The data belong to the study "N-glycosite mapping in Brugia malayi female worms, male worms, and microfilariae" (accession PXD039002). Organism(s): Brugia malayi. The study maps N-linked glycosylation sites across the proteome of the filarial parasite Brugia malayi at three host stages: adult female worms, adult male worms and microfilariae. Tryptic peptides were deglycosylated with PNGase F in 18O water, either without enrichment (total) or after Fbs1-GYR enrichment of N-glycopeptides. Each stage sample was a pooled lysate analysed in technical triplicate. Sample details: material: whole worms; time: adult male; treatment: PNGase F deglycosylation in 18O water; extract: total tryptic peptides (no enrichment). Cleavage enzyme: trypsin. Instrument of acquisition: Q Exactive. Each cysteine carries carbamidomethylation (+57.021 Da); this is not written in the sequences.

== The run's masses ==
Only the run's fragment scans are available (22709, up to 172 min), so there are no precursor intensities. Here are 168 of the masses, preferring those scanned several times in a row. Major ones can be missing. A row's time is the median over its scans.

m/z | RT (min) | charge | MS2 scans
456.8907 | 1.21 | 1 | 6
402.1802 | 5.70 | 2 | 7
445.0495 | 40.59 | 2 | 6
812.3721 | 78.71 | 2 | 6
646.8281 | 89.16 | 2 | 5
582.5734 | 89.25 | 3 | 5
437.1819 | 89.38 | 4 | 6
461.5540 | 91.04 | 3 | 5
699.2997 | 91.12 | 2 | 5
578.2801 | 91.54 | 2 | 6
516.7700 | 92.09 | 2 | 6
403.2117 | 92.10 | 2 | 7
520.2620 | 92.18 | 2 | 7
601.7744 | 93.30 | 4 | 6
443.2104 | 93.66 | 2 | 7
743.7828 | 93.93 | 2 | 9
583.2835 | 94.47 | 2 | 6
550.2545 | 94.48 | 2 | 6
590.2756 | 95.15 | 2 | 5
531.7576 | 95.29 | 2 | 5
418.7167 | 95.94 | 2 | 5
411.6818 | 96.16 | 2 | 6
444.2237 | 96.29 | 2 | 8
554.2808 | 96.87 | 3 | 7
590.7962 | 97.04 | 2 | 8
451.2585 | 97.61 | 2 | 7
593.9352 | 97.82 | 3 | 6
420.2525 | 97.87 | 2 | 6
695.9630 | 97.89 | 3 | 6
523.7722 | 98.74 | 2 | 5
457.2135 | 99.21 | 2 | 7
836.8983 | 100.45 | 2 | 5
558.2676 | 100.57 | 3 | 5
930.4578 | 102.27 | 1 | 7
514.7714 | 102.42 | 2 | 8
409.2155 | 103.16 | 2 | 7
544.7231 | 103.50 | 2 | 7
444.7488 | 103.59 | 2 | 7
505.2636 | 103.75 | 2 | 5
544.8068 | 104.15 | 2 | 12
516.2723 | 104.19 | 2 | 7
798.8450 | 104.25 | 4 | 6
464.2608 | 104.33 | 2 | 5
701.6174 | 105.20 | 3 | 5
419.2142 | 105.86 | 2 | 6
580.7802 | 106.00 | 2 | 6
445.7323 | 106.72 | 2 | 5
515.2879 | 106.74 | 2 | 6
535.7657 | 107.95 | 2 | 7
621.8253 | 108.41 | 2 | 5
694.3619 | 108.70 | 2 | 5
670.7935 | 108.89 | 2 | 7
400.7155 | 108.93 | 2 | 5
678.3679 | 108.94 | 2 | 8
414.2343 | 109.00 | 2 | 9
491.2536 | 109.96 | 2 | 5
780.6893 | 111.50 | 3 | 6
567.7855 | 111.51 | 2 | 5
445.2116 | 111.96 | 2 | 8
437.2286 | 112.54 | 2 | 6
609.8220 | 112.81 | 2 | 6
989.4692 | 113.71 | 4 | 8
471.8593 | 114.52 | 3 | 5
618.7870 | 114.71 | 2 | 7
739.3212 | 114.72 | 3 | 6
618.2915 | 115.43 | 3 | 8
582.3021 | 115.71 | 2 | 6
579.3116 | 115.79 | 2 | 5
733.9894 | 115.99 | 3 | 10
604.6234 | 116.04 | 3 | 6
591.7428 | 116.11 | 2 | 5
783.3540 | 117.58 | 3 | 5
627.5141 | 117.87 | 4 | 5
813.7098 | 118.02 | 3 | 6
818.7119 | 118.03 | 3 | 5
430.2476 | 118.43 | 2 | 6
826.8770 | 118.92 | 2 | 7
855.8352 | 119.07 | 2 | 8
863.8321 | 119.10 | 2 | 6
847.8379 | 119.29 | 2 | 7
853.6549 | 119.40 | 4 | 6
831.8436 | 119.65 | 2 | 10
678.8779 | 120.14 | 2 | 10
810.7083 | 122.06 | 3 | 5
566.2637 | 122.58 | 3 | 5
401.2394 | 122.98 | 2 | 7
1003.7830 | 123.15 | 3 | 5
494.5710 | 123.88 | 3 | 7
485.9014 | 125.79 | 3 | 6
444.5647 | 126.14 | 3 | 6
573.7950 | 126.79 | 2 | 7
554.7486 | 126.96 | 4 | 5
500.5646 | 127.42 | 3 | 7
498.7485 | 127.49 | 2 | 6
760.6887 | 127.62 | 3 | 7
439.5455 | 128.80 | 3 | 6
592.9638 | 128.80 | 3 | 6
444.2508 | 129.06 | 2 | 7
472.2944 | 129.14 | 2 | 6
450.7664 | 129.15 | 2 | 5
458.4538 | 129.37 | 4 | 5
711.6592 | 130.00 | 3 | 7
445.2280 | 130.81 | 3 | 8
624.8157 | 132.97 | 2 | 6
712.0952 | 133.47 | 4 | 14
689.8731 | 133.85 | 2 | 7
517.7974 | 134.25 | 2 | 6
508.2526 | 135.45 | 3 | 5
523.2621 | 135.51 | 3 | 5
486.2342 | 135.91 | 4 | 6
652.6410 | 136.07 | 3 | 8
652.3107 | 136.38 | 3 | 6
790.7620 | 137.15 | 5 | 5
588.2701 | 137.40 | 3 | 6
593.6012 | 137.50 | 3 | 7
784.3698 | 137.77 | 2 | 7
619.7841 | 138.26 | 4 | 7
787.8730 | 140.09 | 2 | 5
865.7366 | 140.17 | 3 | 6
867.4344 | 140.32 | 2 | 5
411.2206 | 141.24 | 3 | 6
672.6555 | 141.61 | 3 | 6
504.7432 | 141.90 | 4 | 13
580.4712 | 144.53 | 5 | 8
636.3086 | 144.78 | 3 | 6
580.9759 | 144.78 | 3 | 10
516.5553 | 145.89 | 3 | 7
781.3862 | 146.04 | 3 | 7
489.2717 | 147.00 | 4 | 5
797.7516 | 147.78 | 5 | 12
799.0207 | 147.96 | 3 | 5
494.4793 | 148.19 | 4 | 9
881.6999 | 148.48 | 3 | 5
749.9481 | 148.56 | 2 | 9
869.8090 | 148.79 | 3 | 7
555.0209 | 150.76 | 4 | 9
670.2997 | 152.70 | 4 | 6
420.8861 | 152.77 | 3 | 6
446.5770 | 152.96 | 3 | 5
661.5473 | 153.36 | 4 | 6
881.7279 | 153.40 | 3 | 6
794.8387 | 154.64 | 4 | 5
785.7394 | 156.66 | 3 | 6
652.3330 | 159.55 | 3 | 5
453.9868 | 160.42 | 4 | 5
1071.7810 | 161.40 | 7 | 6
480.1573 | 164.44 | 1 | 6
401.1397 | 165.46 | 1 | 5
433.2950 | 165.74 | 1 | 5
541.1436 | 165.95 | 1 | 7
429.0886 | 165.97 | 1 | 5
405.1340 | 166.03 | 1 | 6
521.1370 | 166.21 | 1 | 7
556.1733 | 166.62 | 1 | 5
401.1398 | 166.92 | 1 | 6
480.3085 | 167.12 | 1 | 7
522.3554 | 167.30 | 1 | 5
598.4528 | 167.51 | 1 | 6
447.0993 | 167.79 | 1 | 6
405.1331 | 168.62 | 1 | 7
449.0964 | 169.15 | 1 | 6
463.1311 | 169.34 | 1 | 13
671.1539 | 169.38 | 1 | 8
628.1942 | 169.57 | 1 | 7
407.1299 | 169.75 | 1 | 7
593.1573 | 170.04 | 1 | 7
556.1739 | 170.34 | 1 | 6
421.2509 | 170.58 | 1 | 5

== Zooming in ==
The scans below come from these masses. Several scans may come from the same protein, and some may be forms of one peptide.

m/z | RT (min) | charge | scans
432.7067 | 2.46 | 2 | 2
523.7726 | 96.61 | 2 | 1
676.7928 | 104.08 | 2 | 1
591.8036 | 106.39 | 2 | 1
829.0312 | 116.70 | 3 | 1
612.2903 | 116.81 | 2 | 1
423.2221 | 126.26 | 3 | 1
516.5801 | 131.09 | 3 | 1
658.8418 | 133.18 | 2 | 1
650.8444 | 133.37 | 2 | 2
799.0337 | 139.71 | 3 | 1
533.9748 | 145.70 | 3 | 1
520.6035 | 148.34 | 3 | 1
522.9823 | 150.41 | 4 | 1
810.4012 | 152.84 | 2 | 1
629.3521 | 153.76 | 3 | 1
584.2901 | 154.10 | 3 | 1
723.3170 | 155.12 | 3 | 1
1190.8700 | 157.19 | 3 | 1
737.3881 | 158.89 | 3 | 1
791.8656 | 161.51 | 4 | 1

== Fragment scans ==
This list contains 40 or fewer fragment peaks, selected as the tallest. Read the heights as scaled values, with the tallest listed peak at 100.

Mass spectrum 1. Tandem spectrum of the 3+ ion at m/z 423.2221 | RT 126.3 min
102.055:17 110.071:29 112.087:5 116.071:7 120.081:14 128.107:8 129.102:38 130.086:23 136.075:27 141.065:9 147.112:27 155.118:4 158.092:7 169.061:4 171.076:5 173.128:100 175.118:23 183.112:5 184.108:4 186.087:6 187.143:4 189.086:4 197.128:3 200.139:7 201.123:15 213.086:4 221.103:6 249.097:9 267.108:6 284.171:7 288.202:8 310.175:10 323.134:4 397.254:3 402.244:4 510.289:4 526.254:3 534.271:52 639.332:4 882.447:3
Leading candidate: SIANDKETVYK
Confidence in the match: 99%
Other possibilities: nothing close
Labelled peaks: 102.06 = immonium E | 129.10 = y1-H2O | 130.09 = y1-NH3 | 136.08 = immonium Y | 147.11 = y1 | 158.09 = int AN-CO | 173.13 = a2 | 183.11 = b2-H2O | 186.09 = int AN | 201.12 = b2 | 310.18 = y2 | 510.29 = y4 | 534.27 = y9(2+) | 639.33 = y5 | 882.45 = y7

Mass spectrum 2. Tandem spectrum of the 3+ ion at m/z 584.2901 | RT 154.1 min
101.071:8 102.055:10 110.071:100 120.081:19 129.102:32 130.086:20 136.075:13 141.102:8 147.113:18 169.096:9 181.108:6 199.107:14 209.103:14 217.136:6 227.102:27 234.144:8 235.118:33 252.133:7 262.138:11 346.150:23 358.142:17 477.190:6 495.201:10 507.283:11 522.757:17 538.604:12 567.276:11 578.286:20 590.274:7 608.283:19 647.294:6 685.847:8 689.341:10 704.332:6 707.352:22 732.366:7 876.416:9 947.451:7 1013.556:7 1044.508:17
Leading candidate: HPEMLVPATAHASFDK
Confidence in the match: 99%
Other possibilities: nothing close
Labelled peaks: 102.06 = immonium E | 110.07 = immonium H | 120.08 = immonium F | 129.10 = y1-H2O | 130.09 = y1-NH3 | 141.10 = int PA-CO | 147.11 = y1 | 169.10 = int PA | 181.11 = int AH-CO | 199.11 = int PE-CO | 209.10 = int AH | 227.10 = int PE | 235.12 = b2 | 262.14 = y2 | 346.15 = b3-H2O | 358.14 = int PEM | 477.19 = b4-H2O | 495.20 = b4 | 522.76 = y10(2+) | 538.60 = y15(3+) | 567.28 = y5 | 578.29 = precursor-H2O(3+) | 590.27 = b5-H2O | 608.28 = b5 | 689.34 = b6-H2O | 704.33 = y6 | 707.35 = b6 | 876.42 = y8 | 947.45 = y9 | 1044.51 = y10

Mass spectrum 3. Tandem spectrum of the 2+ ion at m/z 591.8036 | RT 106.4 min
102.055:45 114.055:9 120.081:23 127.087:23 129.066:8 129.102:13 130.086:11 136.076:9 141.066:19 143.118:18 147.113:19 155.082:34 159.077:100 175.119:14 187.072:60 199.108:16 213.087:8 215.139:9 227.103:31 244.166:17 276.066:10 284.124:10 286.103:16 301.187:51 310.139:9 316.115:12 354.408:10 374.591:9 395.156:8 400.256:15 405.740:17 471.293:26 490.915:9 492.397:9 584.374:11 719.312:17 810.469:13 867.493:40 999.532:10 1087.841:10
Leading candidate: DAEGPEIAVGPK
Confidence in the match: 99%
Other possibilities: nothing close
Labelled peaks: 102.06 = immonium E | 127.09 = int GP-CO | 129.10 = y1-H2O | 130.09 = y1-NH3 | 147.11 = y1 | 155.08 = int GP | 159.08 = a2 | 187.07 = b2 | 199.11 = int PE-CO | 227.10 = int PE | 244.17 = y2 | 284.12 = int EGP | 301.19 = y3 | 316.12 = b3 | 400.26 = y4 | 405.74 = y8(2+) | 471.29 = y5 | 584.37 = y6 | 810.47 = y8 | 867.49 = y9

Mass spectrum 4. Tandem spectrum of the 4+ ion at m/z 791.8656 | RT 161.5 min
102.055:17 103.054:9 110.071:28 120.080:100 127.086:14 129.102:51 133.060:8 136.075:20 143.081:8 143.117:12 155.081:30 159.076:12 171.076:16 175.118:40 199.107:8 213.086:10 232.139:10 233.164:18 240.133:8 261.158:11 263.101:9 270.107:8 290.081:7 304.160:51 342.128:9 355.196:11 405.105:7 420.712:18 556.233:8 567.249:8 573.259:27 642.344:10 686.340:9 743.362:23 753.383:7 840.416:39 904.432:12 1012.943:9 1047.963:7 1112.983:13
Leading candidate: KLDVDAFDPEKFVDCEDAETPGIGPDER
Confidence in the match: 90%
Other possibilities: nothing close
Labelled peaks: 102.06 = immonium E | 120.08 = immonium F | 127.09 = int PG-CO | 155.08 = int PG | 175.12 = y1 | 199.11 = int TP | 213.09 = int DP | 263.10 = int FD | 270.11 = int GPD | 290.08 = int CE | 304.16 = y2 | 342.13 = int DPE | 355.20 = int PEK | 405.11 = int DCE | 420.71 = y8(2+) | 556.23 = y5-NH3 | 573.26 = y5 | 642.34 = b6 | 686.34 = y6 | 743.36 = y7 | 840.42 = y8 | 904.43 = b8 | 1047.96 = b18(2+)

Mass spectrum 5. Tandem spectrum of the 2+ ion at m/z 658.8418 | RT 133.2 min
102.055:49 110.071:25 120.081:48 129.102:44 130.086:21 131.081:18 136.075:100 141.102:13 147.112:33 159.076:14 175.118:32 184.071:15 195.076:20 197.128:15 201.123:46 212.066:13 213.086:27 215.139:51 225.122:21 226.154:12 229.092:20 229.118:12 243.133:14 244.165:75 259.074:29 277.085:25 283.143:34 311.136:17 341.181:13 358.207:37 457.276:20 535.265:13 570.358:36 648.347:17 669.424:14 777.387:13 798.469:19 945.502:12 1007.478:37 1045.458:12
Leading candidate: ELEM[Oxidation]EVIVNPK
Confidence in the match: 99%
Other possibilities: nothing close
Labelled peaks: 102.06 = a1 | 129.10 = y1-H2O | 130.09 = y1-NH3 | 147.11 = y1 | 215.14 = a2 | 225.12 = b2-H2O | 226.15 = y2-H2O | 243.13 = b2 | 244.17 = y2 | 341.18 = y3-NH3 | 358.21 = y3 | 457.28 = y4 | 570.36 = y5 | 669.42 = y6 | 798.47 = y7 | 945.50 = y8
Probable second peptide in the scan: YFTEELSLCR/2 at m/z 659.31, with 175.12 = y1 | 311.14 = b2 | 535.27 = y4 | 648.35 = y5 | 777.39 = y6 | 1007.48 = y8

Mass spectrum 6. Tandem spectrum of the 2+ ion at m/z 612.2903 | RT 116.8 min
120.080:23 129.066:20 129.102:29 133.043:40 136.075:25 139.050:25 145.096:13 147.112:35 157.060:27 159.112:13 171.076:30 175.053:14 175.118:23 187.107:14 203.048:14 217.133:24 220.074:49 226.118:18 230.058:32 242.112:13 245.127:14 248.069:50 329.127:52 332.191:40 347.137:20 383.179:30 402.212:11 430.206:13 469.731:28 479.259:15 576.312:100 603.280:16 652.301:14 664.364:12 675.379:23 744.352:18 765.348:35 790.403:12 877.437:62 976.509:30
Leading candidate: CSVSDVPFGGAK
Confidence in the match: 99%
Other possibilities: nothing close
Labelled peaks: 120.08 = immonium F | 129.07 = int GA | 129.10 = y1-H2O | 133.04 = a1 | 147.11 = y1 | 159.11 = int SV-CO | 187.11 = int SV | 217.13 = int PF-CO | 220.07 = a2 | 230.06 = b2-H2O | 245.13 = int PF | 248.07 = b2 | 329.13 = b3-H2O | 332.19 = y4 | 347.14 = b3 | 430.21 = int PFGGA | 479.26 = y5 | 576.31 = y6 | 603.28 = precursor-H2O(2+) | 675.38 = y7 | 790.40 = y8 | 877.44 = y9 | 976.51 = y10

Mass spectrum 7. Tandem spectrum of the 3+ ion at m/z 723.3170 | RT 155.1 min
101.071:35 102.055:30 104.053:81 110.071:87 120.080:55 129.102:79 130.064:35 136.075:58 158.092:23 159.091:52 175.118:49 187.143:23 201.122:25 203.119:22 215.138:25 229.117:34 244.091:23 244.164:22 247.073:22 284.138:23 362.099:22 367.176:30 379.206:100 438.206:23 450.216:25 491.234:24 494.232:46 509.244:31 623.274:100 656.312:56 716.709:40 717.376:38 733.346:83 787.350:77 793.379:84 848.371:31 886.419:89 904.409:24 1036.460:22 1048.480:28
Leading candidate: AGAHTAFMVMDDQAVEDFGR
Confidence in the match: 90%
Other possibilities: nothing close
Labelled peaks: 101.07 = a2 | 102.06 = immonium E | 104.05 = immonium M | 110.07 = immonium H | 120.08 = immonium F | 158.09 = y1-NH3 | 175.12 = y1 | 201.12 = int VE-CO | 229.12 = int VE | 244.09 = int DQ | 247.07 = int MD | 362.10 = int MDD | 379.21 = y3 | 438.21 = b5 | 491.23 = b6-H2O | 494.23 = y4 | 509.24 = b6 | 623.27 = y5 | 656.31 = b7 | 787.35 = b8 | 793.38 = y7 | 886.42 = b9 | 904.41 = y8-NH3 | 1036.46 = y9

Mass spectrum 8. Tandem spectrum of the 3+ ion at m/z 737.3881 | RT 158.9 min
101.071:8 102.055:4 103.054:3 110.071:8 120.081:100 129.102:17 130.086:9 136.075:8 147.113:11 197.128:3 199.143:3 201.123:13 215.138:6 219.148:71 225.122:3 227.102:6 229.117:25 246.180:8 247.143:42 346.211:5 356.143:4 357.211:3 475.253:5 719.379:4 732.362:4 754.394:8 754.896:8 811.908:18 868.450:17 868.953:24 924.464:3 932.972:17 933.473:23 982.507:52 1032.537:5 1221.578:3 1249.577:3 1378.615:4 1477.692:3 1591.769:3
Leading candidate: FVVEIDAYQFRPEEIQVK
Confidence in the match: 90%
Other possibilities: nothing close
Labelled peaks: 101.07 = immonium Q | 102.06 = immonium E | 120.08 = immonium F | 129.10 = y1-H2O | 130.09 = y1-NH3 | 136.08 = immonium Y | 147.11 = y1 | 199.14 = int VV | 201.12 = int VE-CO | 219.15 = a2 | 227.10 = int PE | 229.12 = int VE | 246.18 = y2 | 247.14 = b2 | 346.21 = b3 | 356.14 = int PEE | 357.21 = y3-NH3 | 475.25 = b4 | 754.39 = y12(2+) | 754.90 = y12(2+)+i | 811.91 = y13(2+) | 868.45 = y14(2+) | 868.95 = y14(2+)+i | 924.46 = y15-NH3(2+) | 932.97 = y15(2+) | 933.47 = y15(2+)+i | 982.51 = y16(2+)

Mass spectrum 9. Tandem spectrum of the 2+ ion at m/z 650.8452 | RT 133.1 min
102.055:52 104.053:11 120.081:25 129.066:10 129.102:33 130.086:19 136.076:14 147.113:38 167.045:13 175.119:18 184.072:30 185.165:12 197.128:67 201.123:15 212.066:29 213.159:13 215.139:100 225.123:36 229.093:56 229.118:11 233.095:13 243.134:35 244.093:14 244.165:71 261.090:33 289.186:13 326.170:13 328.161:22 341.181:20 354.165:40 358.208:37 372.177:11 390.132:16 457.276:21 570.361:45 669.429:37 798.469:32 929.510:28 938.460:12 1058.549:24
Compared with scan 5, this peptide measures about 15.99 Da lighter. The peaks in common include scan 5's b2, y1, y2, y3, y4, y5, y6 and y7. Moved by the same mass: that scan's y8 to 929.51.
Leading candidate: ELEMEVIVNPK
Confidence in the match: 99%
Other possibilities: nothing close
Labelled peaks: 102.06 = a1 | 104.05 = immonium M | 129.10 = y1-H2O | 130.09 = y1-NH3 | 147.11 = y1 | 185.17 = int VI-CO | 201.12 = int EV-CO | 213.16 = int VI | 215.14 = a2 | 225.12 = b2-H2O | 229.12 = int EV | 233.10 = int EM-CO | 243.13 = b2 | 244.17 = y2 | 261.09 = int EM | 341.18 = y3-NH3 | 354.17 = b3-H2O | 358.21 = y3 | 372.18 = b3 | 390.13 = int EME | 457.28 = y4 | 570.36 = y5 | 669.43 = y6 | 798.47 = y7 | 929.51 = y8 | 1058.55 = y9

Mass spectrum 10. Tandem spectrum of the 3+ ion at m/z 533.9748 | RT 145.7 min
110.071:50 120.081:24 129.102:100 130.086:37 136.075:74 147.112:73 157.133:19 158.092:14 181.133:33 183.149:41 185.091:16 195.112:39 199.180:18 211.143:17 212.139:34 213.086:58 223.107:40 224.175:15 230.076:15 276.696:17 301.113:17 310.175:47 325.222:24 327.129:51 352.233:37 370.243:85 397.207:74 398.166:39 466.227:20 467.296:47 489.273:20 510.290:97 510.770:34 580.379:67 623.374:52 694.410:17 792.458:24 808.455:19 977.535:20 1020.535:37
Leading candidate: KIQPLPDNAIISYK
Confidence in the match: 99%
Other possibilities: nothing close
Labelled peaks: 129.10 = y1-H2O | 130.09 = y1-NH3 | 136.08 = immonium Y | 147.11 = y1 | 183.15 = int PL-CO | 185.09 = int PD-CO | 211.14 = int PL | 213.09 = int PD | 224.18 = b2-H2O | 230.08 = int DN | 301.11 = int DNA | 310.18 = y2 | 327.13 = int PDN | 352.23 = b3-H2O | 370.24 = b3 | 397.21 = y3 | 398.17 = int PDNA | 467.30 = b4 | 489.27 = b9(2+) | 510.29 = y4 | 510.77 = y9(2+) | 580.38 = b5 | 623.37 = y5 | 694.41 = y6 | 792.46 = b7 | 808.46 = y7 | 977.54 = b9 | 1020.54 = y9

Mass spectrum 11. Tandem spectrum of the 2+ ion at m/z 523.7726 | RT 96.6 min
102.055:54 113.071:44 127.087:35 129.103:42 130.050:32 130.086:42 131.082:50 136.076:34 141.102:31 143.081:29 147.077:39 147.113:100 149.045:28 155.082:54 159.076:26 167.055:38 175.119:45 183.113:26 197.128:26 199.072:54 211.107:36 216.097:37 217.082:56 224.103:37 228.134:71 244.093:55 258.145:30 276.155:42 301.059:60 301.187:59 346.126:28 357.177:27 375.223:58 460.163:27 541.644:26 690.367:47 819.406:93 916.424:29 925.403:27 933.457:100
Leading candidate: INESEVVEK
Confidence in the match: 99%
Other possibilities: nothing close
Labelled peaks: 102.06 = immonium E | 129.10 = y1-H2O | 130.09 = y1-NH3 | 147.11 = y1 | 211.11 = b2-NH3 | 228.13 = b2 | 258.15 = y2-H2O | 276.16 = y2 | 346.13 = int ESE | 357.18 = b3 | 375.22 = y3 | 690.37 = y6 | 819.41 = y7 | 916.42 = y8-NH3 | 933.46 = y8

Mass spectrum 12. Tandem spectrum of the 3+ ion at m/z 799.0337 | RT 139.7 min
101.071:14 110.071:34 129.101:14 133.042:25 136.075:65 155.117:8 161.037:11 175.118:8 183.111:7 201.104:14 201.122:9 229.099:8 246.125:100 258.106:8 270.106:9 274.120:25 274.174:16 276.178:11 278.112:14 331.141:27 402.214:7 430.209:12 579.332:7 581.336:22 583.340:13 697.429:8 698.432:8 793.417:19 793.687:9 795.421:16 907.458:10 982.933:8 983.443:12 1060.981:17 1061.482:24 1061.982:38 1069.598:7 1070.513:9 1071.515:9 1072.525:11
Leading candidate: CIGVQEYNCSIYNPDGIHPR at M+3
Confidence in the match: 75%
Other possibilities: nothing close
Labelled peaks: 101.07 = immonium Q | 110.07 = immonium H | 133.04 = a1 | 136.08 = immonium Y | 175.12 = y1 | 183.11 = int SI-H2O | 201.12 = int SI | 246.13 = a2 | 258.11 = int QE | 270.11 = int PDG | 274.12 = b2 | 278.11 = int YN | 331.14 = b3 | 402.21 = a4 | 430.21 = b4 | 579.33 = y5

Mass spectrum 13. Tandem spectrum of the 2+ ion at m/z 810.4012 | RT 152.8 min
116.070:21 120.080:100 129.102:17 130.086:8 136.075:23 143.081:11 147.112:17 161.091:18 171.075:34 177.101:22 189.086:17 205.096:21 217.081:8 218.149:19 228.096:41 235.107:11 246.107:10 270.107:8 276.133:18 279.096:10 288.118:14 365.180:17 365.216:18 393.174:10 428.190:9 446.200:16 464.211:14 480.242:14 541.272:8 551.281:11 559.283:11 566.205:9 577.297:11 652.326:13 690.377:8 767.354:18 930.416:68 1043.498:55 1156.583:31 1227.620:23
Leading candidate: STGFALIYDTADFAK
Confidence in the match: 99%
Other possibilities: nothing close
Labelled peaks: 120.08 = immonium F | 129.10 = y1-H2O | 130.09 = y1-NH3 | 136.08 = immonium Y | 147.11 = y1 | 161.09 = a2 | 171.08 = b2-H2O | 177.10 = int GF-CO | 189.09 = b2 | 205.10 = int GF | 217.08 = int DT | 218.15 = y2 | 228.10 = b3-H2O | 246.11 = b3 | 270.11 = int DTA-H2O | 276.13 = int GFA | 279.10 = int YD | 288.12 = int DTA | 365.18 = a4 | 365.22 = y3 | 393.17 = b4 | 446.20 = b5-H2O | 464.21 = b5 | 480.24 = y4 | 551.28 = y5 | 559.28 = b6-H2O | 577.30 = b6 | 652.33 = y6 | 690.38 = b7 | 767.35 = y7 | 930.42 = y8 | 1043.50 = y9 | 1156.58 = y10 | 1227.62 = y11

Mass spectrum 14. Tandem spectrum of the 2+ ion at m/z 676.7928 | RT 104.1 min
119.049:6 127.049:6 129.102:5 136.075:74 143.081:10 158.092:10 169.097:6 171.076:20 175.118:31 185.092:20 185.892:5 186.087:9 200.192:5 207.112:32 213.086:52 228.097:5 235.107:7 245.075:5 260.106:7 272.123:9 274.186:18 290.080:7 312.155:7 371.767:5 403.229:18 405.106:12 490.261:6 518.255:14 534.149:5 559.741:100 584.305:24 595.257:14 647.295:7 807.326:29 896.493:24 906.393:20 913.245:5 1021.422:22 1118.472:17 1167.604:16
Leading candidate: YAPDVCEDEVR
Confidence in the match: 99%
Other possibilities: nothing close
Labelled peaks: 136.08 = immonium Y | 158.09 = y1-NH3 | 169.10 = int AP | 175.12 = y1 | 185.09 = int PD-CO | 207.11 = a2 | 213.09 = int PD | 235.11 = b2 | 245.08 = int ED | 260.11 = int VC | 274.19 = y2 | 290.08 = int CE | 312.16 = int PDV | 403.23 = y3 | 405.11 = int CED | 518.26 = y4 | 534.15 = int CEDE | 559.74 = y9(2+) | 595.26 = y10(2+) | 647.30 = y5 | 807.33 = y6 | 906.39 = y7 | 1021.42 = y8 | 1118.47 = y9

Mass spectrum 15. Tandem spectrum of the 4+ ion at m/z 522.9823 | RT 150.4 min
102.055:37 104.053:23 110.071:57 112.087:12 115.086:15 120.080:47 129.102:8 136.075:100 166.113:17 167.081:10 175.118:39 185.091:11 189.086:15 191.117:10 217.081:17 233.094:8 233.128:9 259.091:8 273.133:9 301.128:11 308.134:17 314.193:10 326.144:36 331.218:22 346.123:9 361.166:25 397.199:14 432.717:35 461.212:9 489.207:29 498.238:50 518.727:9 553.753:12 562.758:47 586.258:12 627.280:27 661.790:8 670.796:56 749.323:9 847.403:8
Leading candidate: TSHYPYSEEMAFEADRR
Confidence in the match: 99%
Other possibilities: nothing close
Labelled peaks: 102.06 = immonium E | 104.05 = immonium M | 110.07 = immonium H | 112.09 = immonium R-NH3 | 120.08 = immonium F | 136.08 = immonium Y | 166.11 = y2(2+) | 175.12 = y1 | 189.09 = b2 | 217.08 = int SE | 259.09 = int EE | 273.13 = int HY-CO | 301.13 = int HY | 308.13 = b3-H2O | 314.19 = y2-NH3 | 326.14 = b3 | 331.22 = y2 | 346.12 = int SEE | 397.20 = y6(2+) | 432.72 = y7(2+) | 461.21 = a4 | 489.21 = b4 | 498.24 = y8(2+) | 518.73 = precursor-NH3(4+) | 553.75 = y9-H2O(2+) | 562.76 = y9(2+) | 586.26 = b5 | 627.28 = y10(2+) | 661.79 = y11-H2O(2+) | 670.80 = y11(2+) | 749.32 = b6 | 847.40 = y7-NH3

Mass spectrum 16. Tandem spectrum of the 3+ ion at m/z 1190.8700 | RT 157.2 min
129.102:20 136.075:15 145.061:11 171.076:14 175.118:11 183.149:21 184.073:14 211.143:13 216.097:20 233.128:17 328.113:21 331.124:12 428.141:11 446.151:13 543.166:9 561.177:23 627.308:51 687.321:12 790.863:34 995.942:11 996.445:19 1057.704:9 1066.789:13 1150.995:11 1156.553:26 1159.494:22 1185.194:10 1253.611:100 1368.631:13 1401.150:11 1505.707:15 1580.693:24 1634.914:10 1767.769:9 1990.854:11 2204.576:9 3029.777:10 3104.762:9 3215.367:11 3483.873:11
Leading candidate: SGADDDPITNTTDKPYLGEPDDPPLQMWYYR
Confidence in the match: 90%
Other possibilities: nothing close
Labelled peaks: 136.08 = immonium Y | 145.06 = b2 | 175.12 = y1 | 183.15 = int PI-CO | 211.14 = int PI | 216.10 = b3 | 328.11 = int DDP | 331.12 = b4 | 428.14 = b5-H2O | 446.15 = b5 | 543.17 = b6-H2O | 561.18 = b6 | 627.31 = y9(2+) | 687.32 = y4 | 790.86 = y12(2+) | 995.94 = b19(2+) | 996.45 = b19(2+)+i | 1151.00 = b22-NH3(2+) | 1156.55 = y8 | 1159.49 = b22(2+) | 1185.19 = precursor-NH3(3+) | 1253.61 = y9 | 1368.63 = y10 | 1505.71 = y25(2+) | 3215.37 = b29-H2O

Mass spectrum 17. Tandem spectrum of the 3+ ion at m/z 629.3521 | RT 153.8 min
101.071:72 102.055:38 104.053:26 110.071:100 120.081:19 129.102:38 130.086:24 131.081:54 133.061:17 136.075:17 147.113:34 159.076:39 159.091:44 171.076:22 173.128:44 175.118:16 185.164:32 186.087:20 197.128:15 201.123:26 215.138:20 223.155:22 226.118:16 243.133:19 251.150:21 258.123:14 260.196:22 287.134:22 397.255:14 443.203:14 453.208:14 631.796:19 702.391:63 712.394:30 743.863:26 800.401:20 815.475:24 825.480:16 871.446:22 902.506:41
Leading candidate: LVNKGEETISIGQWAIK
Confidence in the match: 90%
Other possibilities: nothing close
Labelled peaks: 101.07 = immonium Q | 102.06 = immonium E | 129.10 = y1-H2O | 130.09 = y1-NH3 | 147.11 = y1 | 159.09 = immonium W | 185.16 = a2 | 260.20 = y2 | 443.20 = int GQWA | 702.39 = y6 | 815.48 = y7 | 871.45 = b8 | 902.51 = y8
Probable second peptide in the scan: SAQLEAMSNELSDLHIK/3 at m/z 629.32, with 159.08 = b2 | 287.13 = b3 | 397.26 = y3 | 712.39 = y6 | 825.48 = y7

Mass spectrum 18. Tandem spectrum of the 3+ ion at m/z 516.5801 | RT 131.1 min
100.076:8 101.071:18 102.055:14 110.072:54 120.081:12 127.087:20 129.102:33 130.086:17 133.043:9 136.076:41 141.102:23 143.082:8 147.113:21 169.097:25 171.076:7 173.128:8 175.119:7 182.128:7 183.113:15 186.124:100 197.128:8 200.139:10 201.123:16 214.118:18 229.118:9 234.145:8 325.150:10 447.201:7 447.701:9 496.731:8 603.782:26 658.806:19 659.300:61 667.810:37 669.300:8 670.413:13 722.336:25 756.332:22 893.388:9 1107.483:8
Leading candidate: NVQVDVHSFCQSK
Confidence in the match: 99%
Other possibilities: nothing close
Labelled peaks: 101.07 = immonium Q | 110.07 = immonium H | 120.08 = immonium F | 129.10 = y1-H2O | 130.09 = y1-NH3 | 133.04 = immonium C(cam) | 147.11 = y1 | 186.12 = a2 | 214.12 = b2 | 234.15 = y2 | 325.15 = b3-NH3 | 447.20 = y7(2+) | 496.73 = y8(2+) | 603.78 = y10(2+) | 658.81 = y11-H2O(2+) | 659.30 = y11-NH3(2+) | 667.81 = y11(2+) | 669.30 = y5 | 756.33 = y6 | 893.39 = y7 | 1107.48 = y9

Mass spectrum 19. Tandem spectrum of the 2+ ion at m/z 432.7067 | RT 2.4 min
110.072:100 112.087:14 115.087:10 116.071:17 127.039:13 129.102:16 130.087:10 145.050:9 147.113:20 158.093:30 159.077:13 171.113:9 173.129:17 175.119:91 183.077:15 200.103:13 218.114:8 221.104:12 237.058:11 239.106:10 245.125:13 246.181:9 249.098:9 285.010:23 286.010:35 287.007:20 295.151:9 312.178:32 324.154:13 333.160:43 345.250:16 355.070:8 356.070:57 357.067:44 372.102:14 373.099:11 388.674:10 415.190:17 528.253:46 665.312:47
Leading candidate: AQHSEHR
Confidence in the match: 99%
Other possibilities: nothing close
Labelled peaks: 110.07 = immonium H | 112.09 = immonium R-NH3 | 158.09 = y1-NH3 | 175.12 = y1 | 183.08 = b2-NH3 | 200.10 = b2 | 295.15 = y2-NH3 | 312.18 = y2 | 324.15 = y5-H2O(2+) | 333.16 = y5(2+) | 388.67 = y6-NH3(2+) | 528.25 = y4 | 665.31 = y5

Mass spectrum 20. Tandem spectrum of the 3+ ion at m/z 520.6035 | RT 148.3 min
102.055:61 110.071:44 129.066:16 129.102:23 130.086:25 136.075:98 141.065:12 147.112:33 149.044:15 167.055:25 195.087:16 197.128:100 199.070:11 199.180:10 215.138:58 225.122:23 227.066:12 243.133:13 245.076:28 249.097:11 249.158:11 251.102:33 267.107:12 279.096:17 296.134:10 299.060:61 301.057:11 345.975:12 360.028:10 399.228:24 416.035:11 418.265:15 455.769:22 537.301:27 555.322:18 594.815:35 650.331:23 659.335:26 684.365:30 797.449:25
Leading candidate: ELEDYLIEHGTIK
Confidence in the match: 99%
Other possibilities: nothing close
Labelled peaks: 102.06 = a1 | 110.07 = immonium H | 129.10 = y1-H2O | 130.09 = y1-NH3 | 136.08 = immonium Y | 147.11 = y1 | 195.09 = int HG | 215.14 = a2 | 225.12 = b2-H2O | 227.07 = int ED-H2O | 243.13 = b2 | 245.08 = int ED | 249.10 = int EH-H2O | 251.10 = int DY-CO | 267.11 = int EH | 279.10 = int DY | 296.13 = int HGT | 399.23 = y7(2+) | 418.27 = y4 | 455.77 = y8(2+) | 537.30 = y9(2+) | 555.32 = y5 | 594.82 = y10(2+) | 650.33 = y11-H2O(2+) | 659.34 = y11(2+) | 684.37 = y6 | 797.45 = y7

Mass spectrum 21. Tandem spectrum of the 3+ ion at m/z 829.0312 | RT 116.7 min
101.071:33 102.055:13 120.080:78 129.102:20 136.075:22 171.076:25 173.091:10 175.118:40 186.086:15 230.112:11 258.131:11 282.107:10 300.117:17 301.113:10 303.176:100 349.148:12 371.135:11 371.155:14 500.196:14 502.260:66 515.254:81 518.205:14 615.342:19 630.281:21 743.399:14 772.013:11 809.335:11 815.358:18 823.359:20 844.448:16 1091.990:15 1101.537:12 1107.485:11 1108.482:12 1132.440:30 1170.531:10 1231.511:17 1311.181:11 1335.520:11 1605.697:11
Leading candidate: ESTAELQYGQFVSDDGQDPDQR
Confidence in the match: 90%
Other possibilities: nothing close
Labelled peaks: 101.07 = immonium Q | 102.06 = a1 | 120.08 = immonium F | 136.08 = immonium Y | 173.09 = int TA | 175.12 = y1 | 186.09 = int GQ | 258.13 = y4(2+) | 300.12 = b3-H2O | 301.11 = int DGQ | 303.18 = y2 | 349.15 = int QYG | 371.16 = b4-H2O | 500.20 = b5-H2O | 515.25 = y4 | 518.21 = b5 | 630.28 = y5 | 815.36 = y7 | 1107.49 = b10 | 1108.48 = b10+i | 1132.44 = y10 | 1231.51 = y11

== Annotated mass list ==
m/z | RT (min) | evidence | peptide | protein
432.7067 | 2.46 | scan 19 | AQHSEHR | bma-gdh-1.1
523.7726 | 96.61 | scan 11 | INESEVVEK | Bma-lmn-1
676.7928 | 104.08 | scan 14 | YAPDVCEDEVR | bma-gdh-1.1
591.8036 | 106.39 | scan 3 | DAEGPEIAVGPK | Bm4093 (A0A0H5S3W7)
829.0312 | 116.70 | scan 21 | ESTAELQYGQFVSDDGQDPDQR | Bma-lmn-1
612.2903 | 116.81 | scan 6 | CSVSDVPFGGAK | bma-gdh-1.1
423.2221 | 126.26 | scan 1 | SIANDKETVYK | Bma-lmn-1
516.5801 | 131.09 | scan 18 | NVQVDVHSFCQSK | UTP--glucose-1-phosphate uridylyltransferase (A0A1I9G4L1)
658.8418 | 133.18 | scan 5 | ELEM[Oxidation]EVIVNPK | UTP--glucose-1-phosphate uridylyltransferase (A0A1I9G4L1)
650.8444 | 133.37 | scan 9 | ELEMEVIVNPK | UTP--glucose-1-phosphate uridylyltransferase (A0A1I9G4L1)
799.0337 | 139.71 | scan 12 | CIGVQEYNCSIYNPDGIHPR at M+3 (uncertain) | bma-gdh-1.1, if the peptide is right
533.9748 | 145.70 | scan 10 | KIQPLPDNAIISYK | UTP--glucose-1-phosphate uridylyltransferase (A0A1I9G4L1)
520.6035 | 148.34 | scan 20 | ELEDYLIEHGTIK | bma-gdh-1.1
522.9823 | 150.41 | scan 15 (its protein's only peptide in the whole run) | TSHYPYSEEMAFEADRR | Beta-glucuronidase (A0A0J9Y3Z7) (rests on one peptide)
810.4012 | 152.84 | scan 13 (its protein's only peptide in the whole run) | STGFALIYDTADFAK | Bma-rps-24 (rests on one peptide)
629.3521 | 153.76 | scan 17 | LVNKGEETISIGQWAIK | Bma-lmn-1
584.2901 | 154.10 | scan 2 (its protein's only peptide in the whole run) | HPEMLVPATAHASFDK | sphinganine-1-phosphate aldolase (A0A4E9EX23) (rests on one peptide)
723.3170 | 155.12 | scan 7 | AGAHTAFMVMDDQAVEDFGR | fumarate reductase (NADH) (A0A4E9EZ85)
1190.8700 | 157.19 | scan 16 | SGADDDPITNTTDKPYLGEPDDPPLQMWYYR | Bm4093 (A0A0H5S3W7)
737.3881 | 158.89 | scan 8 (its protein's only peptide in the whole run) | FVVEIDAYQFRPEEIQVK | Bma-hsp-43 (rests on one peptide)
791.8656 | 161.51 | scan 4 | KLDVDAFDPEKFVDCEDAETPGIGPDER | Actin-related protein 2/3 complex subunit 5 (A0A0K0JH90)

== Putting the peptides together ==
- Scans 1, 11, 17 and 21: 4 peptides of BMA-LMN-1, isoform c (Bma-lmn-1, A0A1I9G628). These scans cover residues 88-96, 487-514 and 573-594 of its 598 residues.
- Scans 3 and 16: 2 peptides of Bm4093 (Bm1_04880, A0A0H5S3W7). These scans cover residues 44-86 of its 162 residues.
- Scans 5, 9, 10 and 18: 3 peptides of UTP--glucose-1-phosphate uridylyltransferase (Bm13963, A0A1I9G4L1). These scans cover residues 110-123, 214-226 and 379-389 of its 540 residues.
- Scans 6, 14, 19 and 20: 4 peptides of glutamate dehydrogenase [NAD(P)(+)] (bma-gdh-1.1, A0A0K0JSW1). These scans cover residues 122-128, 137-147, 157-168 and 332-344 of its 543 residues. Scan 12 may belong here too.